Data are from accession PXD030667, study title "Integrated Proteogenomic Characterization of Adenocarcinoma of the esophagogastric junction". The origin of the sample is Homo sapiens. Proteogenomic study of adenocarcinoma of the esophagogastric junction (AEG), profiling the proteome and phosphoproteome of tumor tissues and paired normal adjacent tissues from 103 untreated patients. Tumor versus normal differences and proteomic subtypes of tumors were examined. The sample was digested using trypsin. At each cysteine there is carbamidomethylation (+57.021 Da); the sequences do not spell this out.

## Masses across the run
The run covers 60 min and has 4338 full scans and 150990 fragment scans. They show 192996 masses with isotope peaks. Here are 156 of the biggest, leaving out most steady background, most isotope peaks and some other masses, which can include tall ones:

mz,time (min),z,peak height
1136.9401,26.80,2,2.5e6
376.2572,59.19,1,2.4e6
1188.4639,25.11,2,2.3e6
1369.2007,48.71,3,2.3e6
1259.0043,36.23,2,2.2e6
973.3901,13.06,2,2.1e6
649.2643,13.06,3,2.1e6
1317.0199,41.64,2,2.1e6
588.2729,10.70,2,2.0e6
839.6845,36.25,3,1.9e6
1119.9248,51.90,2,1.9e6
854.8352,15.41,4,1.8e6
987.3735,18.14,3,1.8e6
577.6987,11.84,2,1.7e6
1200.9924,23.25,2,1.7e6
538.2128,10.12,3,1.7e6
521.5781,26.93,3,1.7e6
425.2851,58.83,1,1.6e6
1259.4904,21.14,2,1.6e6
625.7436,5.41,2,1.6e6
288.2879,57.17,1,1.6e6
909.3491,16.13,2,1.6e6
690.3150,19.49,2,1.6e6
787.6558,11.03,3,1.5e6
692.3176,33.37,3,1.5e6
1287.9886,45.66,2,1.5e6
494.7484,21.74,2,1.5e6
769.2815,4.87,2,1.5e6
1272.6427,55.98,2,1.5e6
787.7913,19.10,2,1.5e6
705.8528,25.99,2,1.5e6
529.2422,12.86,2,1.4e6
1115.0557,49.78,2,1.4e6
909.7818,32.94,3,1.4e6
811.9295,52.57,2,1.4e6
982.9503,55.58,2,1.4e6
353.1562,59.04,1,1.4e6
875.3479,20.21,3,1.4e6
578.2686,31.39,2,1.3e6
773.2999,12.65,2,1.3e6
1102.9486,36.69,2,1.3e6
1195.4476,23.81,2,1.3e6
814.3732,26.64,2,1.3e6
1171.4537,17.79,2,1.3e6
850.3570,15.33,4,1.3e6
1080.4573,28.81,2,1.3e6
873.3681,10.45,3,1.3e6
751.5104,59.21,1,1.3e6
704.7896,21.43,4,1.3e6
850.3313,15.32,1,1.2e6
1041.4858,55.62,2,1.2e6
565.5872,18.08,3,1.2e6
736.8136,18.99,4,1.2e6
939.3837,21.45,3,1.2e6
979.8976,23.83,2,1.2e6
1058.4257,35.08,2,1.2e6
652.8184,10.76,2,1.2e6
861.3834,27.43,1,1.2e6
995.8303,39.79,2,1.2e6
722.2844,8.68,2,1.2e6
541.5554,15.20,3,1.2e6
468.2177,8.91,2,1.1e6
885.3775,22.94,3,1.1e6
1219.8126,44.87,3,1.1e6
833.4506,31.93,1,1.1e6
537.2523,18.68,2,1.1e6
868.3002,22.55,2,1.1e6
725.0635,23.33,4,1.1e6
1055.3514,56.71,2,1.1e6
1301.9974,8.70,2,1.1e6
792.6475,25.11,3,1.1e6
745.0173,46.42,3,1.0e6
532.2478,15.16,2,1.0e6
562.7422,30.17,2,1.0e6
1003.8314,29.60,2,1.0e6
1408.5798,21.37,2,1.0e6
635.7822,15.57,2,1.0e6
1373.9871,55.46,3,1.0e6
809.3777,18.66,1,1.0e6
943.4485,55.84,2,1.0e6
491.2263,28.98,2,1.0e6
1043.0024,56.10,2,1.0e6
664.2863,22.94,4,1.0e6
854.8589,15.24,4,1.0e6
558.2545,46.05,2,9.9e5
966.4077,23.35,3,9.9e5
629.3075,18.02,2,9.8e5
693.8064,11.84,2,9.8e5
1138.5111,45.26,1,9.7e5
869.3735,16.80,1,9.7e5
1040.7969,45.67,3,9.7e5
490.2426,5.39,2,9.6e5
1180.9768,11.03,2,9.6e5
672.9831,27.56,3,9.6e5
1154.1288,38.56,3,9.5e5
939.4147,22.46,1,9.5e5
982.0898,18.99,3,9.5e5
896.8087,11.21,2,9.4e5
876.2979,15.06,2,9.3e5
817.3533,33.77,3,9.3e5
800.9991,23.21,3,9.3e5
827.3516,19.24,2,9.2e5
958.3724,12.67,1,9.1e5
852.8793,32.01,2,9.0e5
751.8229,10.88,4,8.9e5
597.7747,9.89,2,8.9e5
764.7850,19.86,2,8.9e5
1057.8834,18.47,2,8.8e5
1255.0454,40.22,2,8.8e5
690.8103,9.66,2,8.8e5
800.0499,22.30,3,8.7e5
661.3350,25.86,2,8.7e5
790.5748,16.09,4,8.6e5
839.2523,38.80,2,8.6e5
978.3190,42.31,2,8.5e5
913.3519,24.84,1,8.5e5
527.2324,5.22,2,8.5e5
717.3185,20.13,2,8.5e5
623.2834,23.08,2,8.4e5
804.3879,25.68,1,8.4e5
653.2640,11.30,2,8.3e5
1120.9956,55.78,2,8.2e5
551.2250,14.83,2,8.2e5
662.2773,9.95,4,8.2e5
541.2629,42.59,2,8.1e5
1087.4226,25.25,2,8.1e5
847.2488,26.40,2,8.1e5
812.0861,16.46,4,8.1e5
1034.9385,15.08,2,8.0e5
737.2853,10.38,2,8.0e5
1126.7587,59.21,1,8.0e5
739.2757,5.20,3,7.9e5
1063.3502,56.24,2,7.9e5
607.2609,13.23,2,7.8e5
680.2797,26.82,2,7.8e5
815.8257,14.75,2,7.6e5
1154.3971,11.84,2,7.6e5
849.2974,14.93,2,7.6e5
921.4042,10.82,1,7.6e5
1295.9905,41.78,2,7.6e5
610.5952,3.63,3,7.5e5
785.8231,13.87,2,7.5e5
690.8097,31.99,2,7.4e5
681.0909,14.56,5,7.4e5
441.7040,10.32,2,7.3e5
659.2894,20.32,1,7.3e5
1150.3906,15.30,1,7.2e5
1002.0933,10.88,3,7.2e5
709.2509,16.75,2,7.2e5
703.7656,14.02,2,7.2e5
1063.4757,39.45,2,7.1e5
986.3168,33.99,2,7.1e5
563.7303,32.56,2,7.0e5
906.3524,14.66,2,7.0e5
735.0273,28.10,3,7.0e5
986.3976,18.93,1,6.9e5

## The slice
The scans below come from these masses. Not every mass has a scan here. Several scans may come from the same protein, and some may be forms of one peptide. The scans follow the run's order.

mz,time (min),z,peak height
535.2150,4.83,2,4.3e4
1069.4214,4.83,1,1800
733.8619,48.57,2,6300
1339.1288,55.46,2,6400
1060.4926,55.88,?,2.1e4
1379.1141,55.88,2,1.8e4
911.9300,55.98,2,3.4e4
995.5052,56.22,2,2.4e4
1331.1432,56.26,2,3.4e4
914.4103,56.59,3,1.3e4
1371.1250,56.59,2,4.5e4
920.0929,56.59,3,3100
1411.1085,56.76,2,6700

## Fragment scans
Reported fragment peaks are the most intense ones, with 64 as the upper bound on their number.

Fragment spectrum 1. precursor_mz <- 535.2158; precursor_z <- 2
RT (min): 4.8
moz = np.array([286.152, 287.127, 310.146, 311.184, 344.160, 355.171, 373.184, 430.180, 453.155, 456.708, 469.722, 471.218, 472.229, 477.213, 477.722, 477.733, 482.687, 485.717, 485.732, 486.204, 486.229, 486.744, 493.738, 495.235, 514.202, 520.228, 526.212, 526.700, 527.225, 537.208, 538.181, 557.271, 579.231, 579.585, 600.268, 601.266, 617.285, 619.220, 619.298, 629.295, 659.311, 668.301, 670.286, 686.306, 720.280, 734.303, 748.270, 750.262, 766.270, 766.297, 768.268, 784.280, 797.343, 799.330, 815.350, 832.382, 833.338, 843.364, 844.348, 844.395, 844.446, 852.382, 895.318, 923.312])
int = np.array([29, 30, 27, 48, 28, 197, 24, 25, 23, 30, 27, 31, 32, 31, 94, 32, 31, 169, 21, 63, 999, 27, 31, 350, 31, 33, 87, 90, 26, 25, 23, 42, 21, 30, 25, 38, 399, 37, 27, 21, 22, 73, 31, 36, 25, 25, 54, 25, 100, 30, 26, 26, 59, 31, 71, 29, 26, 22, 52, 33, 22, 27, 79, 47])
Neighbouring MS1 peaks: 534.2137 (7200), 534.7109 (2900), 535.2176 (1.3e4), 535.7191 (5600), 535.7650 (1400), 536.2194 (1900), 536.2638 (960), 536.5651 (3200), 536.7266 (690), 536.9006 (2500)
Ion assignments: 520.228: y4+ | 617.285: y5+ +P | 784.280: y6+ +S[Phospho] | 286.152: b2+ +RE | 453.155: b3+ +S[Phospho] | 766.270: b6+ +PSE | 895.318: b7+ +E | 600.268: y5-NH3+ | 686.306: y6-H3PO4+ | 815.350: y7-H3PO4+ | 355.171: b3-H3PO4+ | 619.220: b5-H2O+ | 668.301: b6-H3PO4+ | 748.270: b6-H2O+ | 797.343: b7-H3PO4+ | 486.229: precursor-H3PO4++ | 526.212: precursor-H2O++ | 526.700: precursor-NH3++
Suggested sequence: RES[Phospho]PSEER [99%]

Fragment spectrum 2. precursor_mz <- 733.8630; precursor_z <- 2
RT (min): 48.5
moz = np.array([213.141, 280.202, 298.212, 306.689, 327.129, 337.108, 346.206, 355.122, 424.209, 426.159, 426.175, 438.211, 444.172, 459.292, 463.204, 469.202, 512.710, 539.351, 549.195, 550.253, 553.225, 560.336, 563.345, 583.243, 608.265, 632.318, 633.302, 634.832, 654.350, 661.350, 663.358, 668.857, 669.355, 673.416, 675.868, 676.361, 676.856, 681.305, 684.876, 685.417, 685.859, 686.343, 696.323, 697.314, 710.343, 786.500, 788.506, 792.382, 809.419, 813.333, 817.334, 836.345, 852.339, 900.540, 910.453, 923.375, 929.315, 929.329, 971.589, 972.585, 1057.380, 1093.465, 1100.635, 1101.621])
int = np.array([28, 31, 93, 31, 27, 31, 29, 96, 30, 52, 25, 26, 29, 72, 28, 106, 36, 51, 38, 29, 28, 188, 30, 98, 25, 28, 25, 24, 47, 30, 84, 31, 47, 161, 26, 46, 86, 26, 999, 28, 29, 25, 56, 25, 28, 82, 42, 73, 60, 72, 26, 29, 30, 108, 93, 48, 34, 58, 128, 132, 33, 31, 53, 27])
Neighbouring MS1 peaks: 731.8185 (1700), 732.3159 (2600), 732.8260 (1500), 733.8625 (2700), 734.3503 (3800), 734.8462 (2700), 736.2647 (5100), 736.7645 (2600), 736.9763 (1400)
Ion assignments: 346.206: y3+ +AQK | 459.292: y4+ +L | 560.336: y5+ +T | 673.416: y6+ +L | 786.500: y7+ +L | 900.540: y8+ +N | 971.589: y9+ +A | 1100.635: y10+ +E | 469.202: b5-H3PO4+ | 583.243: b6-H3PO4+ | 696.323: b7-H3PO4+ | 809.419: b8-H3PO4+ | 910.453: b9-H3PO4+ | 684.876: precursor-H3PO4++ | 972.585: y9+ M+1
Suggested sequence: AS[Phospho]QEANLLTLAQK [99%]

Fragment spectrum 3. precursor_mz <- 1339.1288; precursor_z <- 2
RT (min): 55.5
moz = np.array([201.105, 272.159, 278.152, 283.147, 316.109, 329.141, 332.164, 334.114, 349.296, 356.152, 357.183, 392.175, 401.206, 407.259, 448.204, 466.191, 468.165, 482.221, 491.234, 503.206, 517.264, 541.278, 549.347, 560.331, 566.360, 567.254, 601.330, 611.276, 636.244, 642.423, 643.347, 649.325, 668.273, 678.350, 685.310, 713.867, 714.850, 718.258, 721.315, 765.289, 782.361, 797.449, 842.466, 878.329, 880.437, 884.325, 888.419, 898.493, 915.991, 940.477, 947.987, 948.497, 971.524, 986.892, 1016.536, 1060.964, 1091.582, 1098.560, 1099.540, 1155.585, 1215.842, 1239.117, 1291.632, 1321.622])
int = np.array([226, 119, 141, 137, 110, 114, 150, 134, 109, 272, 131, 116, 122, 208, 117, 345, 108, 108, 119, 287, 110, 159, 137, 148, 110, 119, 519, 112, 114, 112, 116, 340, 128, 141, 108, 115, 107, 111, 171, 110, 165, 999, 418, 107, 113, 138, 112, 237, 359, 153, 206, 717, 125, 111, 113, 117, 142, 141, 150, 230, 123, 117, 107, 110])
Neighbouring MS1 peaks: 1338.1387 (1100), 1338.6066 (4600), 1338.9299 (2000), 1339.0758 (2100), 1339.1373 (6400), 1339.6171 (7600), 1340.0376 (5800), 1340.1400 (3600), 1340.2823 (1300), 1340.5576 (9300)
Ion assignments: 401.206: y3+ +EPR | 601.330: y5+ +SI | 797.449: y7+ +PV | 898.493: y8+ +T | 1098.560: y10+ +EA | 1155.585: y11+ +G | 947.987: y18++ | 503.206: b5+ | 915.991: y18-CH4SO++ | 356.152: b4-H2O+ | 685.310: b7-H3PO4+ | 765.289: b7-H2O+ | 782.361: b8-H3PO4+ | 1091.582: b11-H3PO4+ | 407.259: internal PPVL | 643.347: internal PVLSVM[Oxidation]
Suggested sequence: TNSAEVT[Phospho]PPVLSVM[Oxidation]GEATPVSIEPR [80%]; alternatively TNSAEVTPPVLS[Phospho]VM[Oxidation]GEATPVSIEPR [5%]
Positional isomers that this scan does not fully resolve.

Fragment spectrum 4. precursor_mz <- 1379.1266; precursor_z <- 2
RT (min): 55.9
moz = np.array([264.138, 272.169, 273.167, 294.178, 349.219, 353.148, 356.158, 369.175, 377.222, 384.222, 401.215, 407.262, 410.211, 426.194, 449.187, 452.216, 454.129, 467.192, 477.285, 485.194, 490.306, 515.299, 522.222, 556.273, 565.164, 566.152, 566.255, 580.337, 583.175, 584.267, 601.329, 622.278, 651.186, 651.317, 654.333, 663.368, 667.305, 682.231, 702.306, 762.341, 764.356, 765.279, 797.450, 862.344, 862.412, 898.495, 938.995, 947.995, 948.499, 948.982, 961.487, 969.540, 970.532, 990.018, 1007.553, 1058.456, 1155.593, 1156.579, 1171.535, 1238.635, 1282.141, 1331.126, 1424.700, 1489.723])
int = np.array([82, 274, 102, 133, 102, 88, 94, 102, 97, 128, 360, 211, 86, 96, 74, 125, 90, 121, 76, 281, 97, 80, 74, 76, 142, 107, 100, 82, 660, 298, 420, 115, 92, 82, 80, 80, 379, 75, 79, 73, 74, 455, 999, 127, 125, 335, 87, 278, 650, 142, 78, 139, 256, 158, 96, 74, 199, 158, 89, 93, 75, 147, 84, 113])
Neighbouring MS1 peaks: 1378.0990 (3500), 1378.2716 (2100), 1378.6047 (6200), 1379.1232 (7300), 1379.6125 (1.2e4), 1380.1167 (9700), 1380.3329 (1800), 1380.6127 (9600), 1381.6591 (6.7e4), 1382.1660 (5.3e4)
Ion assignments: 272.169: y2+ +PR | 401.215: y3+ +E | 601.329: y5+ +SI | 797.450: y7+ +PV | 898.495: y8+ +T | 969.540: y9+ +A | 1155.593: y11+ +GE | 947.995: y18++ | 454.129: b4+ | 583.175: b5+ +E | 1238.635: y12-CH4SO+ | 938.995: y18-H2O++ | 356.158: b4-H3PO4+ | 485.194: b5-H3PO4+ | 565.164: b5-H2O+ | 566.152: b5-NH3+ | 584.267: b6-H3PO4+ | 765.279: b7-H3PO4+ | 862.344: b8-H3PO4+ | 1058.456: b10-H3PO4+ | 1171.535: b11-H3PO4+ | 294.178: internal PPV | 407.262: internal PPVL
Suggested sequence: T[Phospho]NSAEVT[Phospho]PPVLSVM[Oxidation]GEATPVSIEPR [75%]; alternatively TNS[Phospho]AEVT[Phospho]PPVLSVM[Oxidation]GEATPVSIEPR [25%]
Positional isomers that this scan does not fully resolve.

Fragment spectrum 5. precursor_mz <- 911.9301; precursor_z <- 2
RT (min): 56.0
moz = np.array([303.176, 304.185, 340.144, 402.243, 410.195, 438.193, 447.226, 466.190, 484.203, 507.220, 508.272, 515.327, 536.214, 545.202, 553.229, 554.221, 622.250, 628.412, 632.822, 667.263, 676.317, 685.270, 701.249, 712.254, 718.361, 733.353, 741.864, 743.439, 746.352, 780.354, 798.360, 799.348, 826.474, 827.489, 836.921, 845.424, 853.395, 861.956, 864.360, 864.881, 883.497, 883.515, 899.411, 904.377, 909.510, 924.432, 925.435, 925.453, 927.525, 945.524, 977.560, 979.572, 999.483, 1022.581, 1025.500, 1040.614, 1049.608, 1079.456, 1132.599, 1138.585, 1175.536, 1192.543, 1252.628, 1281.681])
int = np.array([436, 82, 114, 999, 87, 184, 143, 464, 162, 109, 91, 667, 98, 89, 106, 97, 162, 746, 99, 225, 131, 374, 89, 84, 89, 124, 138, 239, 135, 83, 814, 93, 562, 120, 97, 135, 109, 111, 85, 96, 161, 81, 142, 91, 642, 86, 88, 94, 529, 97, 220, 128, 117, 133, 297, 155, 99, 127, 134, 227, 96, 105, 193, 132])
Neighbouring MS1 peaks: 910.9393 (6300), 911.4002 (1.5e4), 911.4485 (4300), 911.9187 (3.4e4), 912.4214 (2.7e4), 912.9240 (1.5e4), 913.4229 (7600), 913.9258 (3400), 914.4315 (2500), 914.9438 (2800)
Ion assignments: 303.176: y2+ +QR | 402.243: y3+ +V | 515.327: y4+ +I | 628.412: y5+ +L | 743.439: y6+ +D | 1025.500: y8+ +TT[Phospho] | 1138.585: y9+ +L | 1252.628: y10+ +N | 484.203: b5+ | 685.270: b7+ +SN | 798.360: b8+ +L | 899.411: b9+ +T | 826.474: y7-H3PO4+ | 927.525: y8-H3PO4+ | 1040.614: y9-H3PO4+ | 733.353: y13-H2O++ | 466.190: b5-H2O+ | 553.229: b6-H2O+ | 667.263: b7-H2O+ | 780.354: b8-H2O+
Suggested sequence: [Gln->pyro-Glu]-QIDSGSNLTT[Phospho]DLIVQR [99%]

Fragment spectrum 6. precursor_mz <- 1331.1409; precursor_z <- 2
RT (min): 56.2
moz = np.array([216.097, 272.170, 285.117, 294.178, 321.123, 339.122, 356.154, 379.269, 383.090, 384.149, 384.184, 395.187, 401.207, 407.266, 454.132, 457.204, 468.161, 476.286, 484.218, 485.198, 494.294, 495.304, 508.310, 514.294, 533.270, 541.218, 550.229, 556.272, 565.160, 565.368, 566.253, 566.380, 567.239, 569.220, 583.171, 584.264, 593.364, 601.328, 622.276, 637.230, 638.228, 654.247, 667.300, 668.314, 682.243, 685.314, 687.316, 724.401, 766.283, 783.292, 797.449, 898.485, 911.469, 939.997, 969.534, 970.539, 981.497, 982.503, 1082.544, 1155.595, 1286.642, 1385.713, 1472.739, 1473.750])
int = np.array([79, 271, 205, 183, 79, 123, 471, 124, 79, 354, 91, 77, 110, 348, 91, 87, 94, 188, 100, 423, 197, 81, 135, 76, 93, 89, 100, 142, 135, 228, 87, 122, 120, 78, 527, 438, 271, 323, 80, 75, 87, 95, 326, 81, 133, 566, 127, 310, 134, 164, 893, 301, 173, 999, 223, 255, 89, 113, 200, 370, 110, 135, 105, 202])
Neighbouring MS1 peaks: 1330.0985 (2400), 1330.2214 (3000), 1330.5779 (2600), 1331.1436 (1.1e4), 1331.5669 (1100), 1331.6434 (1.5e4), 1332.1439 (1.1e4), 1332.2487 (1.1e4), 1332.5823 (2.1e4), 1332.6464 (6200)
Ion assignments: 272.170: y2+ +PR | 401.207: y3+ +E | 514.294: y4+ +I | 601.328: y5+ +S | 797.449: y7+ +PV | 898.485: y8+ +T | 969.534: y9+ +A | 1155.595: y11+ +GE | 1286.642: y12+ +M | 1385.713: y13+ +V | 1472.739: y14+ +S | 939.997: y18++ | 216.097: b2+ +TN | 383.090: b3+ +S[Phospho] | 454.132: b4+ +A | 583.171: b5+ +E | 682.243: b6+ +V | 783.292: b7+ +T | 384.184: y3-NH3+ | 285.117: b3-H3PO4+ | 356.154: b4-H3PO4+ | 485.198: b5-H3PO4+ | 565.160: b5-H2O+ | 584.264: b6-H3PO4+ | 685.314: b7-H3PO4+ | 654.247: a6+ | 294.178: internal PPV | 407.266: internal PPVL | 494.294: internal PPVLS | 593.364: internal PPVLSV | 970.539: y9+ M+1
Suggested sequence: TNS[Phospho]AEVTPPVLSVMGEATPVSIEPR [95%]

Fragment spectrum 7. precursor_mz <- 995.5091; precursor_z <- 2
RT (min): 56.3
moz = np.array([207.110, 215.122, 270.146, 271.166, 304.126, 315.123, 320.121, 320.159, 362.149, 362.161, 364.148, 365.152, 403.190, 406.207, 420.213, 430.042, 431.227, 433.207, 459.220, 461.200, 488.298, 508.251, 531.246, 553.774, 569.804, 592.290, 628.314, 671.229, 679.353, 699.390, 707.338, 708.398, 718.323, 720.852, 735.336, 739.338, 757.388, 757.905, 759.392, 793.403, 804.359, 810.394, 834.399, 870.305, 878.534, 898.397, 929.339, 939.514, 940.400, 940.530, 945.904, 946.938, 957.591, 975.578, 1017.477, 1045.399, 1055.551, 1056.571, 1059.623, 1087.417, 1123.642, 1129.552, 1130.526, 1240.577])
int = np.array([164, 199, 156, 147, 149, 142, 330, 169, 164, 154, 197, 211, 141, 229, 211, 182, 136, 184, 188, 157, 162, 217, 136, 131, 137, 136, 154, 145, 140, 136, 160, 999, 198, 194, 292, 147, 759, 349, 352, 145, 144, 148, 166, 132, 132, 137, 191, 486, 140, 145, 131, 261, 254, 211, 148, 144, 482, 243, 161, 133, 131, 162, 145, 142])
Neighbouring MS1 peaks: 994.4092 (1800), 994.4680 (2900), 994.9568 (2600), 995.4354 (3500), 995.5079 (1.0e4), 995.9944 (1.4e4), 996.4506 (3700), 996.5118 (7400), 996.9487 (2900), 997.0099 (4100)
Ion assignments: 1055.551: y9+ | 757.388: y13++ | 364.148: b3+ +SFE | 834.399: b7+ | 1129.552: b10+ +TPP | 957.591: y9-H3PO4+ | 569.804: y10-H2O++ | 708.398: y13-H3PO4++ | 459.220: b4-H2O+ | 207.110: a2+
Suggested sequence: SFELPPYTPPPILS[Phospho]PVR [85%]

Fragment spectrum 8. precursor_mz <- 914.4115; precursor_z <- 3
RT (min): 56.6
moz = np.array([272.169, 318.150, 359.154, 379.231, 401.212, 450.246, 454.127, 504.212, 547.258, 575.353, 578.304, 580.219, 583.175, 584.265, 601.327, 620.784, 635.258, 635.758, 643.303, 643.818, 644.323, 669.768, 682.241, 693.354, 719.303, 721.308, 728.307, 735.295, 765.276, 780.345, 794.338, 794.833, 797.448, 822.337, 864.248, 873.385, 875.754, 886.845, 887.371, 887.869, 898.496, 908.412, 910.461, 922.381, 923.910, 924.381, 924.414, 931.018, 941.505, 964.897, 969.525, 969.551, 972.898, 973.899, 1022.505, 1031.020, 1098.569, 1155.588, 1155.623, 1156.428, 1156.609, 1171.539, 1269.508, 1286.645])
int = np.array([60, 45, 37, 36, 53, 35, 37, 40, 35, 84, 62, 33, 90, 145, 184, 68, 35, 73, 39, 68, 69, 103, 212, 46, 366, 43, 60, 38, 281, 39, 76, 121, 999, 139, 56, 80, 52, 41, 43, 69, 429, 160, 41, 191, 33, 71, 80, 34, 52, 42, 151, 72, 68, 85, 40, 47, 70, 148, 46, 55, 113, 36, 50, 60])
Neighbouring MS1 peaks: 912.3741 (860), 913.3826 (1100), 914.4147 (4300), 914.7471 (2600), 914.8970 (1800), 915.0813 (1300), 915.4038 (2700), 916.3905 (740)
Compared with scan 6, this peptide measures about 79.95 Da heavier. Recurring here: that scan's y2+, y3+, y5+, y7+, y8+, y9+, y11+ and y12+.
Ion assignments: 272.169: y2+ +PR | 401.212: y3+ +E | 601.327: y5+ +SI | 797.448: y7+ +PV | 898.496: y8+ +T | 969.525: y9+ +A | 1098.569: y10+ +E | 1155.588: y11+ +G | 578.304: y11++ | 1286.645: y12+ +M | 643.818: y12++ | 693.354: y13++ +V | 454.127: b4+ | 583.175: b5+ +E | 682.241: b6+ +V | 1156.428: b10+ | 1269.508: b11+ +L | 584.265: b6-H3PO4+ | 765.276: b7-H3PO4+ | 1171.539: b11-H3PO4+ | 908.412: precursor-H2O+++ | 359.154: internal GEAT | 644.323: y12++ M+1
Suggested sequence: T[Phospho]NSAEVT[Phospho]PPVLSVMGEATPVSIEPR [55%]; alternatively TNS[Phospho]AEVT[Phospho]PPVLSVMGEATPVSIEPR [40%]
Positional isomers that this scan does not fully resolve.

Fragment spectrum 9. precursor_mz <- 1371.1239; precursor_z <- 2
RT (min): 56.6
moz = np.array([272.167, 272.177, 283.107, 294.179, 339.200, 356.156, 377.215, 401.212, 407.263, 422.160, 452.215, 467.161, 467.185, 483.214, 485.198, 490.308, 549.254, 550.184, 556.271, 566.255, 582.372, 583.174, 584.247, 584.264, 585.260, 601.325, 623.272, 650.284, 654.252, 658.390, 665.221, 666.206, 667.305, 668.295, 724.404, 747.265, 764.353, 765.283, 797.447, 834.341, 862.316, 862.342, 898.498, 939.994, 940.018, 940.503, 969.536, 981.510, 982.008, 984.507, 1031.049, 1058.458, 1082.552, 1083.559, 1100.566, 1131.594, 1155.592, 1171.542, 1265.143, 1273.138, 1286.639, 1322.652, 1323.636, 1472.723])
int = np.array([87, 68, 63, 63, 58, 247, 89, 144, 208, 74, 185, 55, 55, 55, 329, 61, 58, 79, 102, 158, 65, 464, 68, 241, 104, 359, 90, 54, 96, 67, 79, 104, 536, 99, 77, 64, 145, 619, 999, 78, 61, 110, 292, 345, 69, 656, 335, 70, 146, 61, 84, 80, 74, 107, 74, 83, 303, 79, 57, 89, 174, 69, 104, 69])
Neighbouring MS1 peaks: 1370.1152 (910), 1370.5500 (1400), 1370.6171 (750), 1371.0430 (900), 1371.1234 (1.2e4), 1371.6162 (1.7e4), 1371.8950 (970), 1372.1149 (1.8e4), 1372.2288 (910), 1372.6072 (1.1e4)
Relative to scan 6, this peptide measures about 79.97 Da heavier. The peaks in common include scan 6's y5+, y7+, y8+, y9+, y11+, y12+, y14+ and y18++.
Ion assignments: 272.167: y2+ +PR | 401.212: y3+ +E | 601.325: y5+ +SI | 797.447: y7+ +PV | 898.498: y8+ +T | 969.536: y9+ +A | 1155.592: y11+ +GE | 1286.639: y12+ +M | 1472.723: y14+ +SV | 939.994: y18++ | 583.174: b5+ | 981.510: y19-H3PO4++ | 1031.049: y20-H3PO4++ | 356.156: b4-H3PO4+ | 485.198: b5-H3PO4+ | 584.264: b6-H3PO4+ | 665.221: b6-NH3+ | 765.283: b7-H3PO4+ | 862.342: b8-H3PO4+ | 1058.458: b10-H3PO4+ | 1171.542: b11-H3PO4+ | 294.179: internal PPV | 407.263: internal PPVL | 940.503: y18++ M+1 | 982.008: y19-H3PO4++ M+1
Suggested sequence: T[Phospho]NSAEVT[Phospho]PPVLSVMGEATPVSIEPR [75%]; alternatively TNS[Phospho]AEVT[Phospho]PPVLSVMGEATPVSIEPR [25%]
Positional isomers that this scan does not fully resolve.

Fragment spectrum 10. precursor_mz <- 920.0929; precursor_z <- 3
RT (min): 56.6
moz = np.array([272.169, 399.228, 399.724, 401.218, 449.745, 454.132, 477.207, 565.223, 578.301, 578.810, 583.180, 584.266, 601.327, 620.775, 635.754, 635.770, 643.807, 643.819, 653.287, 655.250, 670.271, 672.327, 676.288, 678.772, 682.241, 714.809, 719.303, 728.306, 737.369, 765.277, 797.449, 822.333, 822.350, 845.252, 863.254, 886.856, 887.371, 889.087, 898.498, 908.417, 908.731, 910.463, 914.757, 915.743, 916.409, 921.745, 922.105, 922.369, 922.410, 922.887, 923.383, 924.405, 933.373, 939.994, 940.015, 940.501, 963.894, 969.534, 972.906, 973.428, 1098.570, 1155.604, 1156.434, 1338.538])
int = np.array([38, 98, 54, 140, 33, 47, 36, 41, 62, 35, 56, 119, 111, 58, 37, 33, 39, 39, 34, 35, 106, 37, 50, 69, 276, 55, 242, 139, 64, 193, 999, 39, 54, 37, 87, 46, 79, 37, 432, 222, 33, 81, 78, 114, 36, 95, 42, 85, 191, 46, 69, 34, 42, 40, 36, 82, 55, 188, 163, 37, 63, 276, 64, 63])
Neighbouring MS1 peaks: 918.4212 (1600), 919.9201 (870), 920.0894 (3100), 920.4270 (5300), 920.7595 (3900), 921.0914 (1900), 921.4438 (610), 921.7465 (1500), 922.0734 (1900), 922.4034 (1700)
Ion assignments: 272.169: y2+ +PR | 401.218: y3+ +E | 601.327: y5+ +SI | 797.449: y7+ +PV | 399.228: y7++ | 898.498: y8+ +T | 449.745: y8++ | 969.534: y9+ +A | 1098.570: y10+ +E | 1155.604: y11+ +G | 578.301: y11++ | 454.132: b4+ | 583.180: b5+ +E | 682.241: b6+ +V | 863.254: b7+ +T[Phospho] | 1156.434: b10+ +PPV | 584.266: b6-H3PO4+ | 765.277: b7-H3PO4+ | 845.252: b7-H2O+ | 1338.538: b12-H2O+
Suggested sequence: TNS[Phospho]AEVT[Phospho]PPVLSVM[Oxidation]GEATPVSIEPR selected as M+1 [60%]; alternatively T[Phospho]NSAEVT[Phospho]PPVLSVM[Oxidation]GEATPVSIEPR selected as M+1 [40%]
Positional isomers that this scan does not fully resolve.

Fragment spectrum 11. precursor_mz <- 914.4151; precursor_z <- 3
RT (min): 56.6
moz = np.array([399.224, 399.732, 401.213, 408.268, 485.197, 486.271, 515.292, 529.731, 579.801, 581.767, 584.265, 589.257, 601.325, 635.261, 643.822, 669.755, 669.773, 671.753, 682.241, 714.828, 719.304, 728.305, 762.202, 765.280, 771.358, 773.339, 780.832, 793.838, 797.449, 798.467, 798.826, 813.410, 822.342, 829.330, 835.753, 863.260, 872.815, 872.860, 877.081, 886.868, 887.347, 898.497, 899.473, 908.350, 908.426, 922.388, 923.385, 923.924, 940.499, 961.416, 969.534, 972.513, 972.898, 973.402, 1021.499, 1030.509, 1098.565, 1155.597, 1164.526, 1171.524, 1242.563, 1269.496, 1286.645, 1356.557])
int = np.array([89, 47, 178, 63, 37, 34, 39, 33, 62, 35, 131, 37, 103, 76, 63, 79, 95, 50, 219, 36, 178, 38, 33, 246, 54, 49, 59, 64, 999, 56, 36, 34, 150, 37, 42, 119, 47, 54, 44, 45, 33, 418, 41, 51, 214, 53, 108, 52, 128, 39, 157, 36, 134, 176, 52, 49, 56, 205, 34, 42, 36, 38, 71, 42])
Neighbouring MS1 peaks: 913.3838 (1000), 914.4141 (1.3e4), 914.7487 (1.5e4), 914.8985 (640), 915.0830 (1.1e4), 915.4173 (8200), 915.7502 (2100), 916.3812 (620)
Compared with scan 6, the neutral mass is about 79.96 Da heavier. Recurring here: that scan's b6+, y3+, y5+, y7+, y8+, y9+, y11+ and y12+. Moved by the same mass: scan 6's b7+ to 863.260.
Ion assignments: 401.213: y3+ +EPR | 601.325: y5+ +SI | 797.449: y7+ +PV | 399.224: y7++ | 898.497: y8+ +T | 969.534: y9+ +A | 1098.565: y10+ +E | 1155.597: y11+ +G | 1286.645: y12+ +M | 643.822: y12++ | 1030.509: y19++ | 682.241: b6+ | 863.260: b7+ +T[Phospho] | 1269.496: b11+ | 1356.557: b12+ +S | 1021.499: y19-H2O++ | 485.197: b5-H3PO4+ | 584.265: b6-H3PO4+ | 765.280: b7-H3PO4+ | 1171.524: b11-H3PO4+ | 908.426: precursor-H2O+++
Suggested sequence: T[Phospho]NSAEVT[Phospho]PPVLSVMGEATPVSIEPR [55%]; alternatively TNS[Phospho]AEVT[Phospho]PPVLSVMGEATPVSIEPR [40%]
Positional isomers that this scan does not fully resolve.

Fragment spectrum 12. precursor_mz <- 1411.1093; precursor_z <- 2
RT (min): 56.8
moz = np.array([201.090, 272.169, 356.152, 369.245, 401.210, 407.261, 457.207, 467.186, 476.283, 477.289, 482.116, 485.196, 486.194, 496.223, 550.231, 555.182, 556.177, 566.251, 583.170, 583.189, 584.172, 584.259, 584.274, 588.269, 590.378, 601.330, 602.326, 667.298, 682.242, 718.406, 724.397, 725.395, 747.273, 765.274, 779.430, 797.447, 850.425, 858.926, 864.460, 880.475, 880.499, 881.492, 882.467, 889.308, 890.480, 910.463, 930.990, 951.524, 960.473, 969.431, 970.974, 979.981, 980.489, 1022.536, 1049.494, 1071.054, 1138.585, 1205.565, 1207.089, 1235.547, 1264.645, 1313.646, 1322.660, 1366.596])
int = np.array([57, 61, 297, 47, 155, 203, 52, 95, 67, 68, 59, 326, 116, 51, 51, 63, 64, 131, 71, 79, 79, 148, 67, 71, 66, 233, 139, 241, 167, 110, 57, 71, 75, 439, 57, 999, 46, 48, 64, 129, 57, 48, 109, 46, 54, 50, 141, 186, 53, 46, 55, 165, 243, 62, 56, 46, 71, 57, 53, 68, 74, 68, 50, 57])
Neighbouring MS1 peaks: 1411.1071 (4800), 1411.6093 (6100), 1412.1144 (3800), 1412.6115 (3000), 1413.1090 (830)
Against scan 6, the neutral mass is about 159.94 Da heavier. Shared peaks include scan 6's b5+, b6+, y2+, y3+, y5+ and y7+.
Ion assignments: 272.169: y2+ +PR | 401.210: y3+ +E | 601.330: y5+ +SI | 797.447: y7+ +PV | 1049.494: y9+ +AT[Phospho] | 1235.547: y11+ +GE | 1366.596: y12+ +M | 979.981: y18++ | 583.170: b5+ | 682.242: b6+ +V | 779.430: y7-H2O+ | 880.475: y8-H3PO4+ | 951.524: y9-H3PO4+ | 882.467: y17-H3PO4++ | 930.990: y18-H3PO4++ | 970.974: y18-H2O++ | 356.152: b4-H3PO4+ | 485.196: b5-H3PO4+ | 584.259: b6-H3PO4+ | 765.274: b7-H3PO4+ | 407.261: internal PPVL | 980.489: y18++ M+1
Suggested sequence: T[Phospho]NSAEVT[Phospho]PPVLSVMGEAT[Phospho]PVSIEPR [70%]; alternatively TNS[Phospho]AEVT[Phospho]PPVLSVMGEAT[Phospho]PVSIEPR [25%]
Positional isomers that this scan does not fully resolve.

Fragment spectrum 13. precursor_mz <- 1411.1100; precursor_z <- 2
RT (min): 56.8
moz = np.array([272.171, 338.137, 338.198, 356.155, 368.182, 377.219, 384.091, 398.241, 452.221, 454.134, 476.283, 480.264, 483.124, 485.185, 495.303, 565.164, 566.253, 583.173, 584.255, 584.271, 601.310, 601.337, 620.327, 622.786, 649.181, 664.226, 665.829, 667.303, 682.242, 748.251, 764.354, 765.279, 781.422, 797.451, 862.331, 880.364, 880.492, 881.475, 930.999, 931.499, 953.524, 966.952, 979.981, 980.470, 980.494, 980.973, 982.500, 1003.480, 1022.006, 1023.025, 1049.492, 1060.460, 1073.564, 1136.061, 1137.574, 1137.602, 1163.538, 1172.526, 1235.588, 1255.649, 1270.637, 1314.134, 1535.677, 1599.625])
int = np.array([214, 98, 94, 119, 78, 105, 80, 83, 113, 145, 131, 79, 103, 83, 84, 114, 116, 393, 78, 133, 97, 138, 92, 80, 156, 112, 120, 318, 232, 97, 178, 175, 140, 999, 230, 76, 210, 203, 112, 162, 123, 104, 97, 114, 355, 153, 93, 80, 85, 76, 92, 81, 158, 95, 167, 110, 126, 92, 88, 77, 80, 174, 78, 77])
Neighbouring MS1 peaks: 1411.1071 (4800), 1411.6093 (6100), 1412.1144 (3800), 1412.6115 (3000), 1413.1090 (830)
Against scan 6, this peptide measures about 159.94 Da heavier. Recurring here: scan 6's b4+, b5+, b6+, y2+, y5+ and y7+.
Ion assignments: 272.171: y2+ +PR | 601.337: y5+ +SIE | 797.451: y7+ +PV | 1049.492: y9+ +AT[Phospho] | 1235.588: y11+ +GE | 979.981: y18++ | 454.134: b4+ | 583.173: b5+ +E | 682.242: b6+ +V | 880.492: y8-H3PO4+ | 1137.602: y11-H3PO4+ | 1535.677: y14-NH3+ | 930.999: y18-H3PO4++ | 356.155: b4-H3PO4+ | 565.164: b5-H2O+ | 584.271: b6-H3PO4+ | 664.226: b6-H2O+ | 765.279: b7-H3PO4+ | 862.331: b8-H3PO4+ | 931.499: y18-H3PO4++ M+1
Suggested sequence: T[Phospho]NSAEVT[Phospho]PPVLSVMGEAT[Phospho]PVSIEPR [65%]; alternatively TNS[Phospho]AEVT[Phospho]PPVLSVMGEAT[Phospho]PVSIEPR [20%]
Positional isomers that this scan does not fully resolve.

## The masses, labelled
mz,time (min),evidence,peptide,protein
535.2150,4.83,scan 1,RES[Phospho]PSEER,MIDEAS
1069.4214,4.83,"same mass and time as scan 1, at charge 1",RES[Phospho]PSEER,MIDEAS
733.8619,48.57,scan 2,AS[Phospho]QEANLLTLAQK,MIDEAS
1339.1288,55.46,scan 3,TNSAEVT[Phospho]PPVLSVM[Oxidation]GEATPVSIEPR (site uncertain),MIDEAS
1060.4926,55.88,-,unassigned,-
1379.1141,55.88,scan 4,T[Phospho]NSAEVT[Phospho]PPVLSVM[Oxidation]GEATPVSIEPR (site uncertain),MIDEAS
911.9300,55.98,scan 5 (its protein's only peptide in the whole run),[Gln->pyro-Glu]-QIDSGSNLTT[Phospho]DLIVQR,PCYT2 (rests on one peptide)
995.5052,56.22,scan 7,SFELPPYTPPPILS[Phospho]PVR,MIDEAS
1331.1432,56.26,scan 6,TNS[Phospho]AEVTPPVLSVMGEATPVSIEPR,MIDEAS
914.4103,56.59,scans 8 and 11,T[Phospho]NSAEVT[Phospho]PPVLSVMGEATPVSIEPR (site uncertain),MIDEAS
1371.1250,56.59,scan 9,T[Phospho]NSAEVT[Phospho]PPVLSVMGEATPVSIEPR (site uncertain),MIDEAS
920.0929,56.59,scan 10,TNS[Phospho]AEVT[Phospho]PPVLSVM[Oxidation]GEATPVSIEPR selected as M+1 (site uncertain),MIDEAS
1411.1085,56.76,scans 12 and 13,T[Phospho]NSAEVT[Phospho]PPVLSVMGEAT[Phospho]PVSIEPR (site uncertain),MIDEAS

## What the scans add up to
- Scans 1, 2, 3, 4, 6, 7, 8, 9, 10, 11, 12 and 13: 4 peptides of Mitotic deacetylase-associated SANT domain protein (MIDEAS, Q6PJG2). These scans cover residues 460-472, 648-664, 698-722 and 921-928 of its 1045 residues.